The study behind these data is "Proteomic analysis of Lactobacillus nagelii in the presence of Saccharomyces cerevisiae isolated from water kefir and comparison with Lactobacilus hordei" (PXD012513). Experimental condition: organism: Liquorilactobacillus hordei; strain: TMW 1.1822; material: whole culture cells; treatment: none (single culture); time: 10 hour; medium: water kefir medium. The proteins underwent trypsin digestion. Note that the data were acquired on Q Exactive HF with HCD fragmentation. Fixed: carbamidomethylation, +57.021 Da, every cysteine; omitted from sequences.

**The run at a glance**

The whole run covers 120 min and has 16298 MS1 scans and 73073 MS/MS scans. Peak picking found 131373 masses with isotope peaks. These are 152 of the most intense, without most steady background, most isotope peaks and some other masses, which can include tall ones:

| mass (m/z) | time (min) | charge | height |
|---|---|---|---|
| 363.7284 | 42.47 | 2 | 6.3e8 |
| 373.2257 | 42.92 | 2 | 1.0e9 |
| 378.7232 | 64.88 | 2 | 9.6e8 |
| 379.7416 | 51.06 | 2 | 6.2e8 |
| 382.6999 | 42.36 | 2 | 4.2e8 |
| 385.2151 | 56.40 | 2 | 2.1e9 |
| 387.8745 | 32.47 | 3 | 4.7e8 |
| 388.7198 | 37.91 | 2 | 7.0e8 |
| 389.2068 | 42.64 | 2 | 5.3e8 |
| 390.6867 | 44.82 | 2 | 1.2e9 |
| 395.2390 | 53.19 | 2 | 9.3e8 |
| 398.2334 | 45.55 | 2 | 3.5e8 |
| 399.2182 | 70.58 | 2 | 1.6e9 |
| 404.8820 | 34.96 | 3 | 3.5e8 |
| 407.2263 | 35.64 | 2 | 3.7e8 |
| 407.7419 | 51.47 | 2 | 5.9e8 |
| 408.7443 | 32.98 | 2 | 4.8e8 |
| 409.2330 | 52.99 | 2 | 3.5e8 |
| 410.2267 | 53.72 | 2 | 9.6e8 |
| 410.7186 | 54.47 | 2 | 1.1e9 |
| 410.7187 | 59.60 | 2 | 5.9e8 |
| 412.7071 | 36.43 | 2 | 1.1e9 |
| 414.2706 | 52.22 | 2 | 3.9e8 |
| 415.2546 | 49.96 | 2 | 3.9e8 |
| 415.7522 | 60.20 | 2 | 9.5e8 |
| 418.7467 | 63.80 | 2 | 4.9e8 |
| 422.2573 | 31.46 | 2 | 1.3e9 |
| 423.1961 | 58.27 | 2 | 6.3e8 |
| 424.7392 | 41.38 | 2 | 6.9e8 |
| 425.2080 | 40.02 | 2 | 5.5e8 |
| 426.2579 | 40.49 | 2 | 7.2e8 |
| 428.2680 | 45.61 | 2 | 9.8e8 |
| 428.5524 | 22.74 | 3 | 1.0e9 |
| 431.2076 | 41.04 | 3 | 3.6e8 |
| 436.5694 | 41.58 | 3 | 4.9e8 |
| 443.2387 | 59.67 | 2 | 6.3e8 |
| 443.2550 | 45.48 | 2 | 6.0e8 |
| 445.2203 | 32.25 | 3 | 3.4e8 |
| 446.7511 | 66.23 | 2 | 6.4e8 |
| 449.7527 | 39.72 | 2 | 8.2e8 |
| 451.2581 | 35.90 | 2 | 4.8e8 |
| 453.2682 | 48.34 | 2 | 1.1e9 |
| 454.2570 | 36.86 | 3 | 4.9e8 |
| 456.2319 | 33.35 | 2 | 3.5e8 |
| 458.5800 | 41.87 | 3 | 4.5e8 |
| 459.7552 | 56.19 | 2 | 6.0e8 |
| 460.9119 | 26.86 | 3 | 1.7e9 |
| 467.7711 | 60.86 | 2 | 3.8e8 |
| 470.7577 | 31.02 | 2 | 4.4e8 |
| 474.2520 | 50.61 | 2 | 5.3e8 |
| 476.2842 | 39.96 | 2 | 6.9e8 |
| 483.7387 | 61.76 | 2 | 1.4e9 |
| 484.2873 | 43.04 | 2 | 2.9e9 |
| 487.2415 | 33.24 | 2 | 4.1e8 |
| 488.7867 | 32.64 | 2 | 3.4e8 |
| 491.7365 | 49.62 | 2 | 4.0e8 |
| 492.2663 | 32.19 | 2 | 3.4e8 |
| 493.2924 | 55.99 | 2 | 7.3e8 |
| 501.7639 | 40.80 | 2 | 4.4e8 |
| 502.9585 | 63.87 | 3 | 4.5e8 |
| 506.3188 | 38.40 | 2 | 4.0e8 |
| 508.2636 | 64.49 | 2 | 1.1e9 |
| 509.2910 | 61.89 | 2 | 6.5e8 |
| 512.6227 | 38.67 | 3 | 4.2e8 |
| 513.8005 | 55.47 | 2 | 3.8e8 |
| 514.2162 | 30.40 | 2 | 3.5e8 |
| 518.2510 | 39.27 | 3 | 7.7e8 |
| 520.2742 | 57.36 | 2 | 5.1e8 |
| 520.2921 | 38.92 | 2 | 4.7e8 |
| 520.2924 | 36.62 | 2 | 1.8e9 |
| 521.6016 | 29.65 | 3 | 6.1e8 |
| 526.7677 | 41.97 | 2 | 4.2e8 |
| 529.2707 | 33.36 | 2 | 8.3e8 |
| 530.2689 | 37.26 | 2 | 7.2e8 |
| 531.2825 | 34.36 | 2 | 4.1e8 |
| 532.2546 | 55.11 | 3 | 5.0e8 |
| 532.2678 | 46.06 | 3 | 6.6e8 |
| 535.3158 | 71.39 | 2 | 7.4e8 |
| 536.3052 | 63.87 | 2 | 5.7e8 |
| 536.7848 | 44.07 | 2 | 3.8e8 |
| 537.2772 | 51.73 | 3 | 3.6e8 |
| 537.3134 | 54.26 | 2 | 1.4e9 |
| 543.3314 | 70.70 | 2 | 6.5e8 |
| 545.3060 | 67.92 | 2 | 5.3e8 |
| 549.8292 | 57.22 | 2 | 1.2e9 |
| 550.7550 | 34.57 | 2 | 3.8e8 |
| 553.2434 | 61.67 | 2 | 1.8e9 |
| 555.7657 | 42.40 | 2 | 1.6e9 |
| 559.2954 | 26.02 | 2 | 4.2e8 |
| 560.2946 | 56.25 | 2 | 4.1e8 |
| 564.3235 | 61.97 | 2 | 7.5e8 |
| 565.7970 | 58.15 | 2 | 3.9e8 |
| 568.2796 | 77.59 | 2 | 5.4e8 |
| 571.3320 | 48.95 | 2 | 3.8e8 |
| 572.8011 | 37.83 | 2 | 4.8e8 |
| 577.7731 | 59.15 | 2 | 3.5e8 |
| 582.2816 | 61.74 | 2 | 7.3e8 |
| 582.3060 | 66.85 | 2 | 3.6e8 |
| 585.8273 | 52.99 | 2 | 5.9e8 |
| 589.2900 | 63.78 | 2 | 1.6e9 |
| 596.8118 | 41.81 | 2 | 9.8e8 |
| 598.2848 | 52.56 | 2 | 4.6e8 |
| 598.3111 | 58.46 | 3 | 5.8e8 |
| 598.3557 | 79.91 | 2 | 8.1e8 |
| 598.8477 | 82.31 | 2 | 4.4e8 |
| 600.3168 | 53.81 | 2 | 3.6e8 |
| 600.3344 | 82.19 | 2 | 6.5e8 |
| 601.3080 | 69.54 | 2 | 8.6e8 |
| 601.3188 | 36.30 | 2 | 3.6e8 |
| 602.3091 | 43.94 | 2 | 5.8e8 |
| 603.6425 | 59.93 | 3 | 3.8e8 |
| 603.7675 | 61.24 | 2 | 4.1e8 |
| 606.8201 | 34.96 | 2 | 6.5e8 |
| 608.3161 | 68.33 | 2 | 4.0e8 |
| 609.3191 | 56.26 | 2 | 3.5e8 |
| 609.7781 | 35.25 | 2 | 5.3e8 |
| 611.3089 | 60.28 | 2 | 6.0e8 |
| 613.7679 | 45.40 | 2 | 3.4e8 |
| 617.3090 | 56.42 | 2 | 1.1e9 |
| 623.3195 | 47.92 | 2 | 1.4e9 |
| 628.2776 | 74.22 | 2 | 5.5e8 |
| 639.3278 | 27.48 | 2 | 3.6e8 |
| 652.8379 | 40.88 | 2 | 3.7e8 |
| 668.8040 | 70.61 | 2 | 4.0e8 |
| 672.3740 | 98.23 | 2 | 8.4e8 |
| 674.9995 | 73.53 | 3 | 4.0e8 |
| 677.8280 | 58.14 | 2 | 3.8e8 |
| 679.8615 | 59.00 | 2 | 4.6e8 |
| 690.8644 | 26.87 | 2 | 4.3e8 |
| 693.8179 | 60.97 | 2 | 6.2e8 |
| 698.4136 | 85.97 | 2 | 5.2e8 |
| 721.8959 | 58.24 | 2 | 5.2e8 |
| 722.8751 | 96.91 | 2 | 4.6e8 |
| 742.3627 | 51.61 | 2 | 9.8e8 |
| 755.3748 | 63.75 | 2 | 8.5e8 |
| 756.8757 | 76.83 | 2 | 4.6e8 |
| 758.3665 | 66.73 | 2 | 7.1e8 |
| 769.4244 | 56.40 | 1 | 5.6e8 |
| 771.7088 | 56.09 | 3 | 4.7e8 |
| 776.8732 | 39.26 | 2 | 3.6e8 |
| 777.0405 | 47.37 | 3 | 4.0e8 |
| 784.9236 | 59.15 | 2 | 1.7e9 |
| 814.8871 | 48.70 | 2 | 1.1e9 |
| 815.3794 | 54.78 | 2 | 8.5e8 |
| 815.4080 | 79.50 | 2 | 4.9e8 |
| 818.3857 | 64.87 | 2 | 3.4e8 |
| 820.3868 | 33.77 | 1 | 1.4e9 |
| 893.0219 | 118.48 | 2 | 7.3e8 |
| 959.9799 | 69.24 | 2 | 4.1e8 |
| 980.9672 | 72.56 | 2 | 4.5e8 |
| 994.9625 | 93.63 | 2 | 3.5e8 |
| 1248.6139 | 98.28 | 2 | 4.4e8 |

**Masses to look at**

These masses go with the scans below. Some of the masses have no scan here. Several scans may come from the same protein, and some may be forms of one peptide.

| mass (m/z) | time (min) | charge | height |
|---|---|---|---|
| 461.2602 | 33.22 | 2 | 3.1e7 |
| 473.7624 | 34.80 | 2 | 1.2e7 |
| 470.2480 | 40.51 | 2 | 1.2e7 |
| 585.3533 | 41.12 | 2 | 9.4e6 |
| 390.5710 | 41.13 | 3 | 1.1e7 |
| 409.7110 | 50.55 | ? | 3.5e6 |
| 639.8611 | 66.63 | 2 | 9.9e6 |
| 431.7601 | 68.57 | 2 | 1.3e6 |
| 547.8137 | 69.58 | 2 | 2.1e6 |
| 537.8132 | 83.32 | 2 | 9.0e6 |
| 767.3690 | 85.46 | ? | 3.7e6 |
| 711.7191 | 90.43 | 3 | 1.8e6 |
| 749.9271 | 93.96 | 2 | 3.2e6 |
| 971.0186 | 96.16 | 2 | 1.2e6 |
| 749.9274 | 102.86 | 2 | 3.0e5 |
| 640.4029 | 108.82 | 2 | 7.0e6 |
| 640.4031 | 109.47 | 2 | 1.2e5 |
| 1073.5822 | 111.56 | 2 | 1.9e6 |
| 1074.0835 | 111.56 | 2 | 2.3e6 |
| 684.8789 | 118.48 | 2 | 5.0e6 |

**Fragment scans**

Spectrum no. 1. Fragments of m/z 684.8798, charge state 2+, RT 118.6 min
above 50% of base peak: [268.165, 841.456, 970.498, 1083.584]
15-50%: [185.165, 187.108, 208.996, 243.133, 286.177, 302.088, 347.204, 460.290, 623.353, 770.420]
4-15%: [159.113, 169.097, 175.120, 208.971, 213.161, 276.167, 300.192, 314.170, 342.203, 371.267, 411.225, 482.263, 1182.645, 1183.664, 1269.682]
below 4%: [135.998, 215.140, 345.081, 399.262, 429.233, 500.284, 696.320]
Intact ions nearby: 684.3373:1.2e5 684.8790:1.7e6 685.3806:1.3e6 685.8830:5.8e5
Peak labels:
- 175.120: y1 +R
- 276.167: y2 +T
- 347.204: y3 +A
- 460.290: y4 +L
- 623.353: y5 +Y
- 770.420: y6 +F
- 841.456: y7 +A
- 970.498: y8 +E
- 1083.584: y9 +L
- 1182.645: y10 +V
- 1269.682: y11 +S
- 187.108: b2 +VS
- 286.177: b3 +V
- 399.262: b4 +L
- 169.097: b2-H2O
- 268.165: b3-H2O
- 159.113: a2
- 371.267: a4
- 185.165: int. VL-CO
- 213.161: int. VL
- 215.140: int. LE-CO
- 243.133: int. LE
- 300.192: int. SVL
- 314.170: int. LEA
- 342.203: int. VLE
- 429.233: int. SVLE
Possible identities:
#1 VSVLEAFYLATR (prob. 0.99)
Protein: Guanine deaminase (BSQ49_09050, A0A3Q8CA90, Liquorilactobacillus hordei)

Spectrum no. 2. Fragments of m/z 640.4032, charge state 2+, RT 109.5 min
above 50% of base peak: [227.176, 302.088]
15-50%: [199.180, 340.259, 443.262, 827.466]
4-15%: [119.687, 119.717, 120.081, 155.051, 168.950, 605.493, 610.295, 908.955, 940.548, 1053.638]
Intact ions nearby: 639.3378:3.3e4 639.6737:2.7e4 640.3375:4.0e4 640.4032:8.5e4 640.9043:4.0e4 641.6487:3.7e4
Peak labels:
- 443.262: y4
- 827.466: y8
- 940.548: y9 +L
- 1053.638: y10 +L
- 227.176: b2 +LL
- 340.259: b3 +L
- 199.180: a2
Possible identities:
#1 LLLLGDLVPQAK (prob. 0.90)
Protein: Lactate dehydrogenase (BSQ49_08860, A0A3Q8CCS4, Liquorilactobacillus hordei)

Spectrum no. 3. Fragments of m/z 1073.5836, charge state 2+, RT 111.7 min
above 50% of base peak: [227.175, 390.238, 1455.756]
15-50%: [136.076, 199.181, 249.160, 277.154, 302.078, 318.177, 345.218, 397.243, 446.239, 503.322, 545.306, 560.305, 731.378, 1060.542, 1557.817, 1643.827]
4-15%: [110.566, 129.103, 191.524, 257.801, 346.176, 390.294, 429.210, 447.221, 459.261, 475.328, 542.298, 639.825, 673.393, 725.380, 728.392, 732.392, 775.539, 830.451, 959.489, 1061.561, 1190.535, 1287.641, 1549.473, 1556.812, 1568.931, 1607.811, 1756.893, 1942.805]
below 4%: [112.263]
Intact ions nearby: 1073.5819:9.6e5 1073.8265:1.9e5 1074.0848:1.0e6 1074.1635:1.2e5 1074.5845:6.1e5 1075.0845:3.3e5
Peak labels:
- 318.177: y3 +GNK
- 446.239: y4 +Q
- 545.306: y5 +V
- 731.378: y6 +W
- 830.451: y7 +V
- 959.489: y8 +E
- 1060.542: y9 +T
- 1455.756: y13
- 728.392: y13++
- 1556.812: y14 +T
- 1643.827: y15 +S
- 1756.893: y16 +L
- 227.175: b2 +LL
- 390.238: b3 +Y
- 503.322: b4 +L
- 129.103: y1-H2O
- 429.210: y4-NH3
- 673.393: b6-H2O
- 199.181: a2
- 475.328: a4
- 249.160: int. LY-CO
- 277.154: int. LY
- 136.076: immonium Y
Possible identities:
#1 LLYLSTPANITEVWVQGNK (prob. 0.99)
Protein: Guanine deaminase (BSQ49_09050, A0A3Q8CA90, Liquorilactobacillus hordei)

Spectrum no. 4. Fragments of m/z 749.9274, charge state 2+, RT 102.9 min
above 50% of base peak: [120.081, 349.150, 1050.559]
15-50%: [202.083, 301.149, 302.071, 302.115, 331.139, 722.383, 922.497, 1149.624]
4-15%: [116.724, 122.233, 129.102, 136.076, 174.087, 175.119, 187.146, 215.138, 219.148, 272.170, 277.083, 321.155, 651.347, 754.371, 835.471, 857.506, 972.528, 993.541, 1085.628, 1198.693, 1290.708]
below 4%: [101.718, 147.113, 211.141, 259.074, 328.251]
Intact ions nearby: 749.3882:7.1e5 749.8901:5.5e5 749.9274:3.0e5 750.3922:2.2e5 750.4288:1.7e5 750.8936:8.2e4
Peak labels:
- 147.113: y1 +K
- 857.506: y8
- 972.528: y9 +N(+0.98)
- 1085.628: y10 +L
- 1198.693: y11 +L
- 202.083: b2 +NS
- 301.149: b3 +V
- 129.102: y1-H2O
- 922.497: b9-H2O
- 174.087: a2
Possible identities:
#1 NSVLLN(+0.98)GLQEGLLK (prob. 0.90)
Protein: Lactate dehydrogenase (BSQ49_08860, A0A3Q8CCS4, Liquorilactobacillus hordei)

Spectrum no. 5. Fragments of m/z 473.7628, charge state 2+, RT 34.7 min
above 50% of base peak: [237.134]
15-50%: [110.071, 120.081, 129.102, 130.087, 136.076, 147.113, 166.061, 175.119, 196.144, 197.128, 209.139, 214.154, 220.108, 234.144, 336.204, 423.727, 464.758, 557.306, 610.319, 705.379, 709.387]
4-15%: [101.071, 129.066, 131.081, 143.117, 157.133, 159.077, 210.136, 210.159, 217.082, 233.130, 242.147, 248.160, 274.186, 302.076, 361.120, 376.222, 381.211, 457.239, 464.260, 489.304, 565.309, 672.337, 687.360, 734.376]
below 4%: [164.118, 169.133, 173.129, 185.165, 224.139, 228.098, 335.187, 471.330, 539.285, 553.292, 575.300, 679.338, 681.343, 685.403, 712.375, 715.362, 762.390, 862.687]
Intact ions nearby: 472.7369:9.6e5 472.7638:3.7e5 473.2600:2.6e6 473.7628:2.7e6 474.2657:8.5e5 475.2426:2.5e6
Peak labels:
- 147.113: y1 +K
- 248.160: y2 +T
- 376.222: y3 +Q
- 489.304: y4 +L
- 705.379: y6 +SE
- 242.147: b2 +QI
- 129.102: y1-H2O
- 130.087: y1-NH3
- 687.360: y6-H2O
- 224.139: b2-H2O
- 553.292: b5-H2O
- 101.071: a1
- 214.154: a2
- 464.758: p-H2O++
Possible identities:
#1 QISELQTK (prob. 0.90)
Protein: HTH merR-type domain-containing protein (BSQ49_09795, A0A3S6QRU2, Liquorilactobacillus hordei)
Another precursor seems to contribute: VHVASAFSK [z=2] - y2 234.144, b2 237.134, b3 336.204, y3 381.211, y5 539.285, b6 565.309, y6 610.319, y7 709.387, b7 712.375

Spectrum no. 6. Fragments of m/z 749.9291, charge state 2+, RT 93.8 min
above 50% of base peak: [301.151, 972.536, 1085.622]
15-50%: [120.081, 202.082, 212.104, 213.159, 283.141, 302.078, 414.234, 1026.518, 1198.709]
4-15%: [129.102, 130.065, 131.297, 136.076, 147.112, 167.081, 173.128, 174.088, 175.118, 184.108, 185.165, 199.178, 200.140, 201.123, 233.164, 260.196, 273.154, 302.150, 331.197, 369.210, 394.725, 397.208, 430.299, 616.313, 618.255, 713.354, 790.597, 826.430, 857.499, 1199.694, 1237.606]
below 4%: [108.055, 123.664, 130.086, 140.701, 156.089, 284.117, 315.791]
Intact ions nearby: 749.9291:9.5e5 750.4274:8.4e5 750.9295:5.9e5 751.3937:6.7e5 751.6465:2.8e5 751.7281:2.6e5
Same precursor as scan 4, but 9 min earlier. Recurring here: scan 4's b2, b3, y1, y8, y9, y10 and y11.
Peak labels:
- 147.112: y1 +K
- 260.196: y2 +L
- 430.299: y4 +GL
- 857.499: y8
- 972.536: y9 +N(+0.98)
- 1085.622: y10 +L
- 1198.709: y11 +L
- 202.082: b2 +NS
- 301.151: b3 +V
- 414.234: b4 +L
- 129.102: y1-H2O
- 130.086: y1-NH3
- 283.141: b3-H2O
- 397.208: b4-NH3
- 174.088: a2
- 273.154: a3
- 185.165: int. VL-CO
- 213.159: int. VL
Possible identities:
#1 NSVLLN(+0.98)GLQEGLLK (prob. 0.99)
Protein: Lactate dehydrogenase (BSQ49_08860, A0A3Q8CCS4, Liquorilactobacillus hordei)

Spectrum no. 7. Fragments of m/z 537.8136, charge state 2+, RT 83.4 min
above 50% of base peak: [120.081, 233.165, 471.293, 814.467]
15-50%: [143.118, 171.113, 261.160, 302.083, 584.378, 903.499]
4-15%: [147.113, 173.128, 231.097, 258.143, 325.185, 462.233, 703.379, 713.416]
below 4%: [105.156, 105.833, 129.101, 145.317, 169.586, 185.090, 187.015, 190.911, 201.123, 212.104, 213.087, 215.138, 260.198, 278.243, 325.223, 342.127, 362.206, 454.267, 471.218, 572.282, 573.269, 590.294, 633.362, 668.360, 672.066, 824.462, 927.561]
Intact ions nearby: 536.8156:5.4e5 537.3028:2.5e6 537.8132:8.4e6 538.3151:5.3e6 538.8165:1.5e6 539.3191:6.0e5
Peak labels:
- 147.113: y1 +K
- 260.198: y2 +L
- 471.293: y4 +PN
- 584.378: y5 +L
- 713.416: y6 +E
- 814.467: y7 +T
- 927.561: y8 +I
- 261.160: b2 +FI
- 362.206: b3 +T
- 129.101: y1-H2O
- 454.267: y4-NH3
- 233.165: a2
- 212.104: int. PN
- 213.087: int. TE-H2O
- 215.138: int. IT
- 231.097: int. TE
- 325.185: int. LPN
- 120.081: immonium F
Possible identities:
#1 FITELPNLK (prob. 0.99)
Protein: Lactate dehydrogenase (BSQ49_08860, A0A3Q8CCS4, Liquorilactobacillus hordei)

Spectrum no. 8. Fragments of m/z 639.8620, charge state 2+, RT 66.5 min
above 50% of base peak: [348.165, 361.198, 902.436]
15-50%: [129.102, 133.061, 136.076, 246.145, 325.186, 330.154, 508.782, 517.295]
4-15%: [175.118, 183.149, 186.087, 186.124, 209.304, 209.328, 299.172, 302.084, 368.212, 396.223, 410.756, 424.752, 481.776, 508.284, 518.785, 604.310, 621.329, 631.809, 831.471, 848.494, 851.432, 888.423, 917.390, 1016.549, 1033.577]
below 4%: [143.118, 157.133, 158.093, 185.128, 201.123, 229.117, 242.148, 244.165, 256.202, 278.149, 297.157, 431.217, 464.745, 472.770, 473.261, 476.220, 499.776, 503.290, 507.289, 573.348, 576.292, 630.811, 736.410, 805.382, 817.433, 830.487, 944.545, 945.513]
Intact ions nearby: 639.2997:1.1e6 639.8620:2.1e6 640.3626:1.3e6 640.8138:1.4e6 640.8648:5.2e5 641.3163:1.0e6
Peak labels:
- 133.061: y1 +N
- 246.145: y2 +L
- 186.087: b2 +QG
- 368.212: b7++
- 848.494: b8 +I
- 424.752: b8++
- 481.776: b9++ +N
- 1033.577: b10 +A
- 517.295: b10++
- 229.117: y2-NH3
- 299.172: y3-H2O
- 297.157: b3-NH3
- 507.289: b5-NH3
- 621.329: b6-NH3
- 830.487: b8-H2O
- 831.471: b8-NH3
- 945.513: b9-NH3
- 472.770: b9-H2O++
- 473.261: b9-NH3++
- 1016.549: b10-NH3
- 508.284: b10-H2O++
- 508.782: b10-NH3++
- 158.093: a2
- 325.186: int. PLN
- 396.223: int. PINA
Possible identities:
#1 QGKPLNPINALN (prob. 0.99)
Protein: Lactate dehydrogenase (BSQ49_08860, A0A3Q8CCS4, Liquorilactobacillus hordei)

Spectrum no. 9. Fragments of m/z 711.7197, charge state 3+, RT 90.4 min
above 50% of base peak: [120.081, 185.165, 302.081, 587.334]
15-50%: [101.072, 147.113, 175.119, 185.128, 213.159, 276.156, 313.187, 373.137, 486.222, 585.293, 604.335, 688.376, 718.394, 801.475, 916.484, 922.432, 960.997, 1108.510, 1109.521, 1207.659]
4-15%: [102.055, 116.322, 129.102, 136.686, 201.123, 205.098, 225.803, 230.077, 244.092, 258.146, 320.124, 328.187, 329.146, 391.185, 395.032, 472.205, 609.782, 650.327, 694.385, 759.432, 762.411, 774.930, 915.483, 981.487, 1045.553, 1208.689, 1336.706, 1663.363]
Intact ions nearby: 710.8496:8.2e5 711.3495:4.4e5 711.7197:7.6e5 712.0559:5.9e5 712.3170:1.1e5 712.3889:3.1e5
Peak labels:
- 147.113: y1 +K
- 276.156: y2 +E
- 391.185: y3 +D
- 759.432: y7
- 1207.659: y11
- 604.335: y11++
- 1336.706: y12 +E
- 718.394: y13++ +V
- 774.930: y14++ +I
- 960.997: y17++ +DQE
- 213.159: b2 +IV
- 328.187: b3 +D
- 585.293: b5 +QE
- 129.102: y1-H2O
- 258.146: y2-H2O
- 185.165: a2
- 373.137: int. DQE
- 472.205: int. VDQE
- 486.222: int. DQEI
- 101.072: immonium Q
- 102.055: immonium E
Possible identities:
#1 IVDQEIVEPLTHGLVVDEK (prob. 0.99)
Protein: HTH merR-type domain-containing protein (BSQ49_09795, A0A3S6QRU2, Liquorilactobacillus hordei)
Another precursor seems to contribute: LAQWCIEMIEK [z=2] - b2 185.128, b3 313.187, y6 762.411, y7 922.432, y8 1108.510

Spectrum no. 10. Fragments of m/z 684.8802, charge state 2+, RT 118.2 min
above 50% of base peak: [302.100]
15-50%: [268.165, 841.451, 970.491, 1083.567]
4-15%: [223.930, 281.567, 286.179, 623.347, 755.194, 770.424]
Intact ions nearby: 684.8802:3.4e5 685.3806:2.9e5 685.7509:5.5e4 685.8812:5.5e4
Same precursor as scan 1 and at about the same time. The peaks in common include scan 1's b3, y5, y6, y7, y8 and y9.
Peak labels:
- 623.347: y5
- 770.424: y6 +F
- 841.451: y7 +A
- 970.491: y8 +E
- 1083.567: y9 +L
- 286.179: b3 +VSV
- 268.165: b3-H2O
Possible identities:
#1 VSVLEAFYLATR (prob. 0.90)
Protein: Guanine deaminase (BSQ49_09050, A0A3Q8CA90, Liquorilactobacillus hordei)

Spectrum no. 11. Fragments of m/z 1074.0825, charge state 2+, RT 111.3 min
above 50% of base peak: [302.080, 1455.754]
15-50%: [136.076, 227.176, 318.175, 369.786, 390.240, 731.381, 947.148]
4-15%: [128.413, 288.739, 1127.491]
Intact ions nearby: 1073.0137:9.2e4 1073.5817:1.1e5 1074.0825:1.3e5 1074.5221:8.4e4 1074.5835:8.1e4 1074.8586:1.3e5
Peak labels:
- 318.175: y3 +GNK
- 731.381: y6 +WVQ
- 1455.754: y13
- 227.176: b2 +LL
- 390.240: b3 +Y
- 136.076: immonium Y
Possible identities:
#1 LLYLSTPANITEVWVQGNK as its M+1 isotope (prob. 0.90)
Protein: Guanine deaminase (BSQ49_09050, A0A3Q8CA90, Liquorilactobacillus hordei)

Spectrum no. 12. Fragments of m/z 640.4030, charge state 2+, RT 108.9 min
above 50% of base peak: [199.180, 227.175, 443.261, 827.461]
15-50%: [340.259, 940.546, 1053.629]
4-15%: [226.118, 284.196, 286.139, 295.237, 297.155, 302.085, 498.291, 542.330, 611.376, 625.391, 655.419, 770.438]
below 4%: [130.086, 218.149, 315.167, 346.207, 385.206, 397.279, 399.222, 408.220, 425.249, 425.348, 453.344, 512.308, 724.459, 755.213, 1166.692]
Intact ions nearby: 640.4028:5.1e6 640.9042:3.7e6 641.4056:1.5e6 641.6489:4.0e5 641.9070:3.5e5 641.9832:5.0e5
The same precursor as scan 2. Shared peaks include that scan's b2, b3, y4, y8, y9 and y10.
Peak labels:
- 218.149: y2 +AK
- 346.207: y3 +Q
- 443.261: y4 +P
- 542.330: y5 +V
- 655.419: y6 +L
- 770.438: y7 +D
- 827.461: y8 +G
- 940.546: y9 +L
- 1053.629: y10 +L
- 227.175: b2 +LL
- 340.259: b3 +L
- 453.344: b4 +L
- 625.391: b6 +GD
- 130.086: y1-NH3
- 425.249: y4-H2O
- 199.180: a2
- 425.348: a4
- 226.118: int. PQ
- 284.196: int. LLG
- 286.139: int. LGD
- 297.155: int. PQA
- 385.206: int. GDLV
- 397.279: int. LLLG
- 399.222: int. LLGD
Possible identities:
#1 LLLLGDLVPQAK (prob. 0.99)
Protein: Lactate dehydrogenase (BSQ49_08860, A0A3Q8CCS4, Liquorilactobacillus hordei)

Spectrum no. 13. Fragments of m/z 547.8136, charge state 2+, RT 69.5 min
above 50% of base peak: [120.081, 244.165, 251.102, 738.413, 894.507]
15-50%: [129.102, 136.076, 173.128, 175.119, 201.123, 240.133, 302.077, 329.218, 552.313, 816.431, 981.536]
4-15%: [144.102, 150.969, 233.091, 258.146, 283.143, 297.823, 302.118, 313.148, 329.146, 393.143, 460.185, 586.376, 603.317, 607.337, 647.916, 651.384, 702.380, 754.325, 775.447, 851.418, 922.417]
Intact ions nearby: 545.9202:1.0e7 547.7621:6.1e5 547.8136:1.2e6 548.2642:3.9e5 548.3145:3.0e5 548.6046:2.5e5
Peak labels:
- 175.119: y1 +R
- 552.313: y4 +YTL
- 651.384: y5 +V
- 738.413: y6 +S
- 894.507: y8 +GV
- 981.536: y9 +S
- 201.123: b2 +IS
- 258.146: b3 +G
- 240.133: b3-H2O
- 173.128: a2
- 136.076: immonium Y
Possible identities:
#1 ISGVSVYTLR (prob. 0.99)
Protein: HTH merR-type domain-containing protein (BSQ49_09795, A0A3S6QRU2, Liquorilactobacillus hordei)

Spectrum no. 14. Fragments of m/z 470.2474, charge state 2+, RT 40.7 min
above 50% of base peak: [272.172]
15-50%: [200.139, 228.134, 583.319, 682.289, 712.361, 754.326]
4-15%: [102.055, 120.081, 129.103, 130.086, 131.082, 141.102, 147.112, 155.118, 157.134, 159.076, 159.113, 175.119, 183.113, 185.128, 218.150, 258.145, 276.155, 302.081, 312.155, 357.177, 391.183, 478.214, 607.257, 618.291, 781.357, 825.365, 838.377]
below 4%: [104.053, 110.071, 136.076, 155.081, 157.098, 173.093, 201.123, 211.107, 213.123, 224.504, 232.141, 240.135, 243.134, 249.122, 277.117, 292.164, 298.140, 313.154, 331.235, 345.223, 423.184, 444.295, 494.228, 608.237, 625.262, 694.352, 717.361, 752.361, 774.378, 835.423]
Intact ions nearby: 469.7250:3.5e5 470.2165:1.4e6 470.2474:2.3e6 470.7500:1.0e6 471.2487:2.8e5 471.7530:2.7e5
Peak labels:
- 175.119: y1 +R
- 272.172: y2 +P
- 583.319: y5 +PVD
- 292.164: y5++
- 712.361: y6 +E
- 228.134: b2 +NI
- 357.177: b3 +E
- 694.352: y6-H2O
- 211.107: b2-NH3
- 200.139: a2
- 243.134: int. IE
- 312.155: int. PVD
- 102.055: immonium E
Possible identities:
#1 NIEPVDPR (prob. 0.95)
Protein: Lactate dehydrogenase (BSQ49_08860, A0A3Q8CCS4, Liquorilactobacillus hordei)
Another precursor seems to contribute: IAFESDEK [z=2] - y1 147.112, b2 185.128, y2 276.155, y3 391.183, y4 478.214, y5 607.257, y6 754.326, y7 825.365

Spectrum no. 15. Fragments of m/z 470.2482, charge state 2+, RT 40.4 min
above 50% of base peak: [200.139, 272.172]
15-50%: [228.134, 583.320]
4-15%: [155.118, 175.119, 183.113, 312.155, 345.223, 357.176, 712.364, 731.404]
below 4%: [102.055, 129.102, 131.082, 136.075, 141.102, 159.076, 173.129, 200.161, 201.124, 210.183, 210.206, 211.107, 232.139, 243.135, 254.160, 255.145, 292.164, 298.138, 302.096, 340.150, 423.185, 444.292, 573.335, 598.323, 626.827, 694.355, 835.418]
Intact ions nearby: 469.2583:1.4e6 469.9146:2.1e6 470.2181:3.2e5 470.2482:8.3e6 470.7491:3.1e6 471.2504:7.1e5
Same precursor as scan 14 and at about the same time. Shared peaks include that scan's b2, b3, y1, y2, y5, y5++ and y6.
Peak labels:
- 175.119: y1 +R
- 272.172: y2 +P
- 583.320: y5 +PVD
- 292.164: y5++
- 712.364: y6 +E
- 228.134: b2 +NI
- 357.176: b3 +E
- 254.160: y2-H2O
- 255.145: y2-NH3
- 694.355: y6-H2O
- 211.107: b2-NH3
- 340.150: b3-NH3
- 200.139: a2
- 243.135: int. IE
- 312.155: int. PVD
- 102.055: immonium E
Possible identities:
#1 NIEPVDPR (prob. 0.99)
Protein: Lactate dehydrogenase (BSQ49_08860, A0A3Q8CCS4, Liquorilactobacillus hordei)

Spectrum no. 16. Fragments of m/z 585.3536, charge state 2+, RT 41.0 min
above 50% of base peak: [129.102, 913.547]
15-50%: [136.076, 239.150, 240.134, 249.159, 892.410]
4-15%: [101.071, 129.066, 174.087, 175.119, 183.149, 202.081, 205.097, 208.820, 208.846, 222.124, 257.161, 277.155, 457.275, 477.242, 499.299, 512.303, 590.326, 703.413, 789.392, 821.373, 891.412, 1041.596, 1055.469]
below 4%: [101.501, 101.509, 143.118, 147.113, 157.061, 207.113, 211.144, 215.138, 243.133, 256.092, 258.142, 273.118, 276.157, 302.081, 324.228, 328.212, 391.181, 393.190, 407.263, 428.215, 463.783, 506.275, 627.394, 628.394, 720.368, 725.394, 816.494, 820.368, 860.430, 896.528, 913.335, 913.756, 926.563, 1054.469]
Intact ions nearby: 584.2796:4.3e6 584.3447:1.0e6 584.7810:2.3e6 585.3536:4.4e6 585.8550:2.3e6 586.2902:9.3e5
Peak labels:
- 175.119: y1 +R
- 477.242: y4 +NTS
- 590.326: y5 +I
- 703.413: y6 +L
- 816.494: y7 +I
- 913.547: y8 +P
- 457.275: y8++
- 1041.596: y9 +Q
- 257.161: b2 +KQ
- 896.528: y8-NH3
- 512.303: y9-H2O++
- 239.150: b2-H2O
- 240.134: b2-NH3
- 183.149: int. PI-CO
- 211.144: int. PI
- 324.228: int. PIL
- 101.071: immonium Q
Possible identities:
#1 KQPILINTSR (prob. 0.99)
Protein: Lactate dehydrogenase (BSQ49_08860, A0A3Q8CCS4, Liquorilactobacillus hordei)
Another precursor seems to contribute: IYASNDLDEK [z=2] - y1 147.113, y2 276.157, b2 277.155, y3 391.181, y7 820.368, b8 892.410, y9 1054.469

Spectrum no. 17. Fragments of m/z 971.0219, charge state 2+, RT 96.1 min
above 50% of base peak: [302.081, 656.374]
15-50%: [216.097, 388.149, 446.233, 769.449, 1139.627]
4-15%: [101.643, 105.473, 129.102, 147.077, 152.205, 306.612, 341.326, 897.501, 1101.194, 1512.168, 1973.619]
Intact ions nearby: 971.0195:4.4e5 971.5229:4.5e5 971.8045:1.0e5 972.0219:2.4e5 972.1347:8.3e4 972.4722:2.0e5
Peak labels:
- 147.077: y1 +Q
- 446.233: y4 +KGN
- 656.374: y6 +PL
- 769.449: y7 +L
- 897.501: y8 +Q
- 1139.627: y10 +EL
- 216.097: b2 +NT
- 388.149: b4 +GD
Possible identities:
#1 NTGDLSTIELQLPLKGNQ (prob. 0.90)
Protein: HTH merR-type domain-containing protein (BSQ49_09795, A0A3S6QRU2, Liquorilactobacillus hordei)

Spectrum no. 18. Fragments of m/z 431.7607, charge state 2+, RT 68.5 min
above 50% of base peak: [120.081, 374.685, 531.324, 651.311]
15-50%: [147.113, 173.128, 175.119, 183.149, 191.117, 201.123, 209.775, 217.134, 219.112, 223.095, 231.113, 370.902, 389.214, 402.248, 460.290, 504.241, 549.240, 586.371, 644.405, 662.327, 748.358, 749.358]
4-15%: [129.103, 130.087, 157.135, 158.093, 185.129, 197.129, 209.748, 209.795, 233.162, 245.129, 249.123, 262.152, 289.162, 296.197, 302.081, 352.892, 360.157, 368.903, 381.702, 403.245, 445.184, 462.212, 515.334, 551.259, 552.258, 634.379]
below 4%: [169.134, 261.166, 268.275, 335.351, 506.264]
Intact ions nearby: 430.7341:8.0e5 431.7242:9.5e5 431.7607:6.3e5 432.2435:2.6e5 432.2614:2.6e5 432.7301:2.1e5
Peak labels:
- 175.119: y1 +R
- 460.290: y4 +ATL
- 531.324: y5 +A
- 644.405: y6 +L
- 219.112: b2 +AF
- 158.093: y1-NH3
- 191.117: a2
- 120.081: immonium F
Possible identities:
#1 AFLAATLR (prob. 0.60)
Protein: HTH merR-type domain-containing protein (BSQ49_09795, A0A3S6QRU2, Liquorilactobacillus hordei), if the peptide is right

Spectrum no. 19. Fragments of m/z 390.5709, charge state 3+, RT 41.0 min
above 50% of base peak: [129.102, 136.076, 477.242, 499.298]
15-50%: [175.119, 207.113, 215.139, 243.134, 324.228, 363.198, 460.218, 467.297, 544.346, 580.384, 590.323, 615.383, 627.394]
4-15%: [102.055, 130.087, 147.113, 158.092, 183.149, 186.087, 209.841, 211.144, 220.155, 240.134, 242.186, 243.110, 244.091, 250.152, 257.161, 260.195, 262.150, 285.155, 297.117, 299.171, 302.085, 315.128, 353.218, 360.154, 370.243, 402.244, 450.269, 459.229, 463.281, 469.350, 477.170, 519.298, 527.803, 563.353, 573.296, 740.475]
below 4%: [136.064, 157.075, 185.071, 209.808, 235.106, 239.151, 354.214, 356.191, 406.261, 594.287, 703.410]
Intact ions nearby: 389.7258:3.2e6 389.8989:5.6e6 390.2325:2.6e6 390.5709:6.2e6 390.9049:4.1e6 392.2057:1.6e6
The same neutral mass as scan 16, in a different charge state and at about the same time. Shared peaks include scan 16's b2, y1, y4, y5 and y6.
Peak labels:
- 175.119: y1 +R
- 262.150: y2 +S
- 363.198: y3 +T
- 477.242: y4 +N
- 590.323: y5 +I
- 703.410: y6 +L
- 257.161: b2 +KQ
- 354.214: b3 +P
- 467.297: b4 +I
- 580.384: b5 +L
- 158.092: y1-NH3
- 459.229: y4-H2O
- 460.218: y4-NH3
- 573.296: y5-NH3
- 239.151: b2-H2O
- 240.134: b2-NH3
- 450.269: b4-NH3
- 563.353: b5-NH3
- 324.228: int. PIL
Possible identities:
#1 KQPILINTSR (prob. 0.99)
Protein: Lactate dehydrogenase (BSQ49_08860, A0A3Q8CCS4, Liquorilactobacillus hordei)
Another precursor seems to contribute: LENALKPINR [z=3] - b2 243.134, y3 402.244, y4 499.298, y5 627.394, y6 740.475

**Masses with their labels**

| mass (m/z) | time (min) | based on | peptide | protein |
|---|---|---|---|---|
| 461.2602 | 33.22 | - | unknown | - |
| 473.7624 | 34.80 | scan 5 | QISELQTK | HTH merR-type domain-containing protein (A0A3S6QRU2) |
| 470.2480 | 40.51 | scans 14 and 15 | NIEPVDPR | Lactate dehydrogenase (A0A3Q8CCS4) |
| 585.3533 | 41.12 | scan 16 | KQPILINTSR | Lactate dehydrogenase (A0A3Q8CCS4) |
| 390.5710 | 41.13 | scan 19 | KQPILINTSR | Lactate dehydrogenase (A0A3Q8CCS4) |
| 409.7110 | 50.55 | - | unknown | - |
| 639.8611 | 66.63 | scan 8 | QGKPLNPINALN | Lactate dehydrogenase (A0A3Q8CCS4) |
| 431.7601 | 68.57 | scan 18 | AFLAATLR (uncertain) | HTH merR-type domain-containing protein (A0A3S6QRU2), if the peptide is right |
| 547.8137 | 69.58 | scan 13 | ISGVSVYTLR | HTH merR-type domain-containing protein (A0A3S6QRU2) |
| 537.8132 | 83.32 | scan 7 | FITELPNLK | Lactate dehydrogenase (A0A3Q8CCS4) |
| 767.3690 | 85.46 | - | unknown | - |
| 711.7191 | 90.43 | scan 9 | IVDQEIVEPLTHGLVVDEK | HTH merR-type domain-containing protein (A0A3S6QRU2) |
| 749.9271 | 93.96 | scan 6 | NSVLLN(+0.98)GLQEGLLK | Lactate dehydrogenase (A0A3Q8CCS4) |
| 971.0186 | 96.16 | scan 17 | NTGDLSTIELQLPLKGNQ | HTH merR-type domain-containing protein (A0A3S6QRU2) |
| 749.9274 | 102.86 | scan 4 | NSVLLN(+0.98)GLQEGLLK | Lactate dehydrogenase (A0A3Q8CCS4) |
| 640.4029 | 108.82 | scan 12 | LLLLGDLVPQAK | Lactate dehydrogenase (A0A3Q8CCS4) |
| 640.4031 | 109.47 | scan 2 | LLLLGDLVPQAK | Lactate dehydrogenase (A0A3Q8CCS4) |
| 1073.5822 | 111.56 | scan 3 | LLYLSTPANITEVWVQGNK | Guanine deaminase (A0A3Q8CA90) |
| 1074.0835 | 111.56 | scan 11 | LLYLSTPANITEVWVQGNK as its M+1 isotope | Guanine deaminase (A0A3Q8CA90) |
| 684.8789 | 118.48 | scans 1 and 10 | VSVLEAFYLATR | Guanine deaminase (A0A3Q8CA90) |

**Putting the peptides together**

- Scans 1, 3, 10 and 11: 2 peptides of Guanine deaminase (BSQ49_09050, A0A3Q8CA90, Liquorilactobacillus hordei). These scans cover residues 370-381 and 430-448 of its 450 residues.
- Scans 2, 4, 6, 7, 8, 12, 14, 15, 16 and 19: 6 peptides of Lactate dehydrogenase (BSQ49_08860, A0A3Q8CCS4, Liquorilactobacillus hordei). These scans cover residues 4-15, 52-68, 217-226, 232-245 and 299-310 of its 310 residues.
- Scans 5, 9, 13 and 17: 4 peptides of HTH merR-type domain-containing protein (BSQ49_09795, A0A3S6QRU2, Liquorilactobacillus hordei). These scans cover residues 9-18, 85-92, 187-205 and 262-279 of its 279 residues. Scan 18 may belong here too.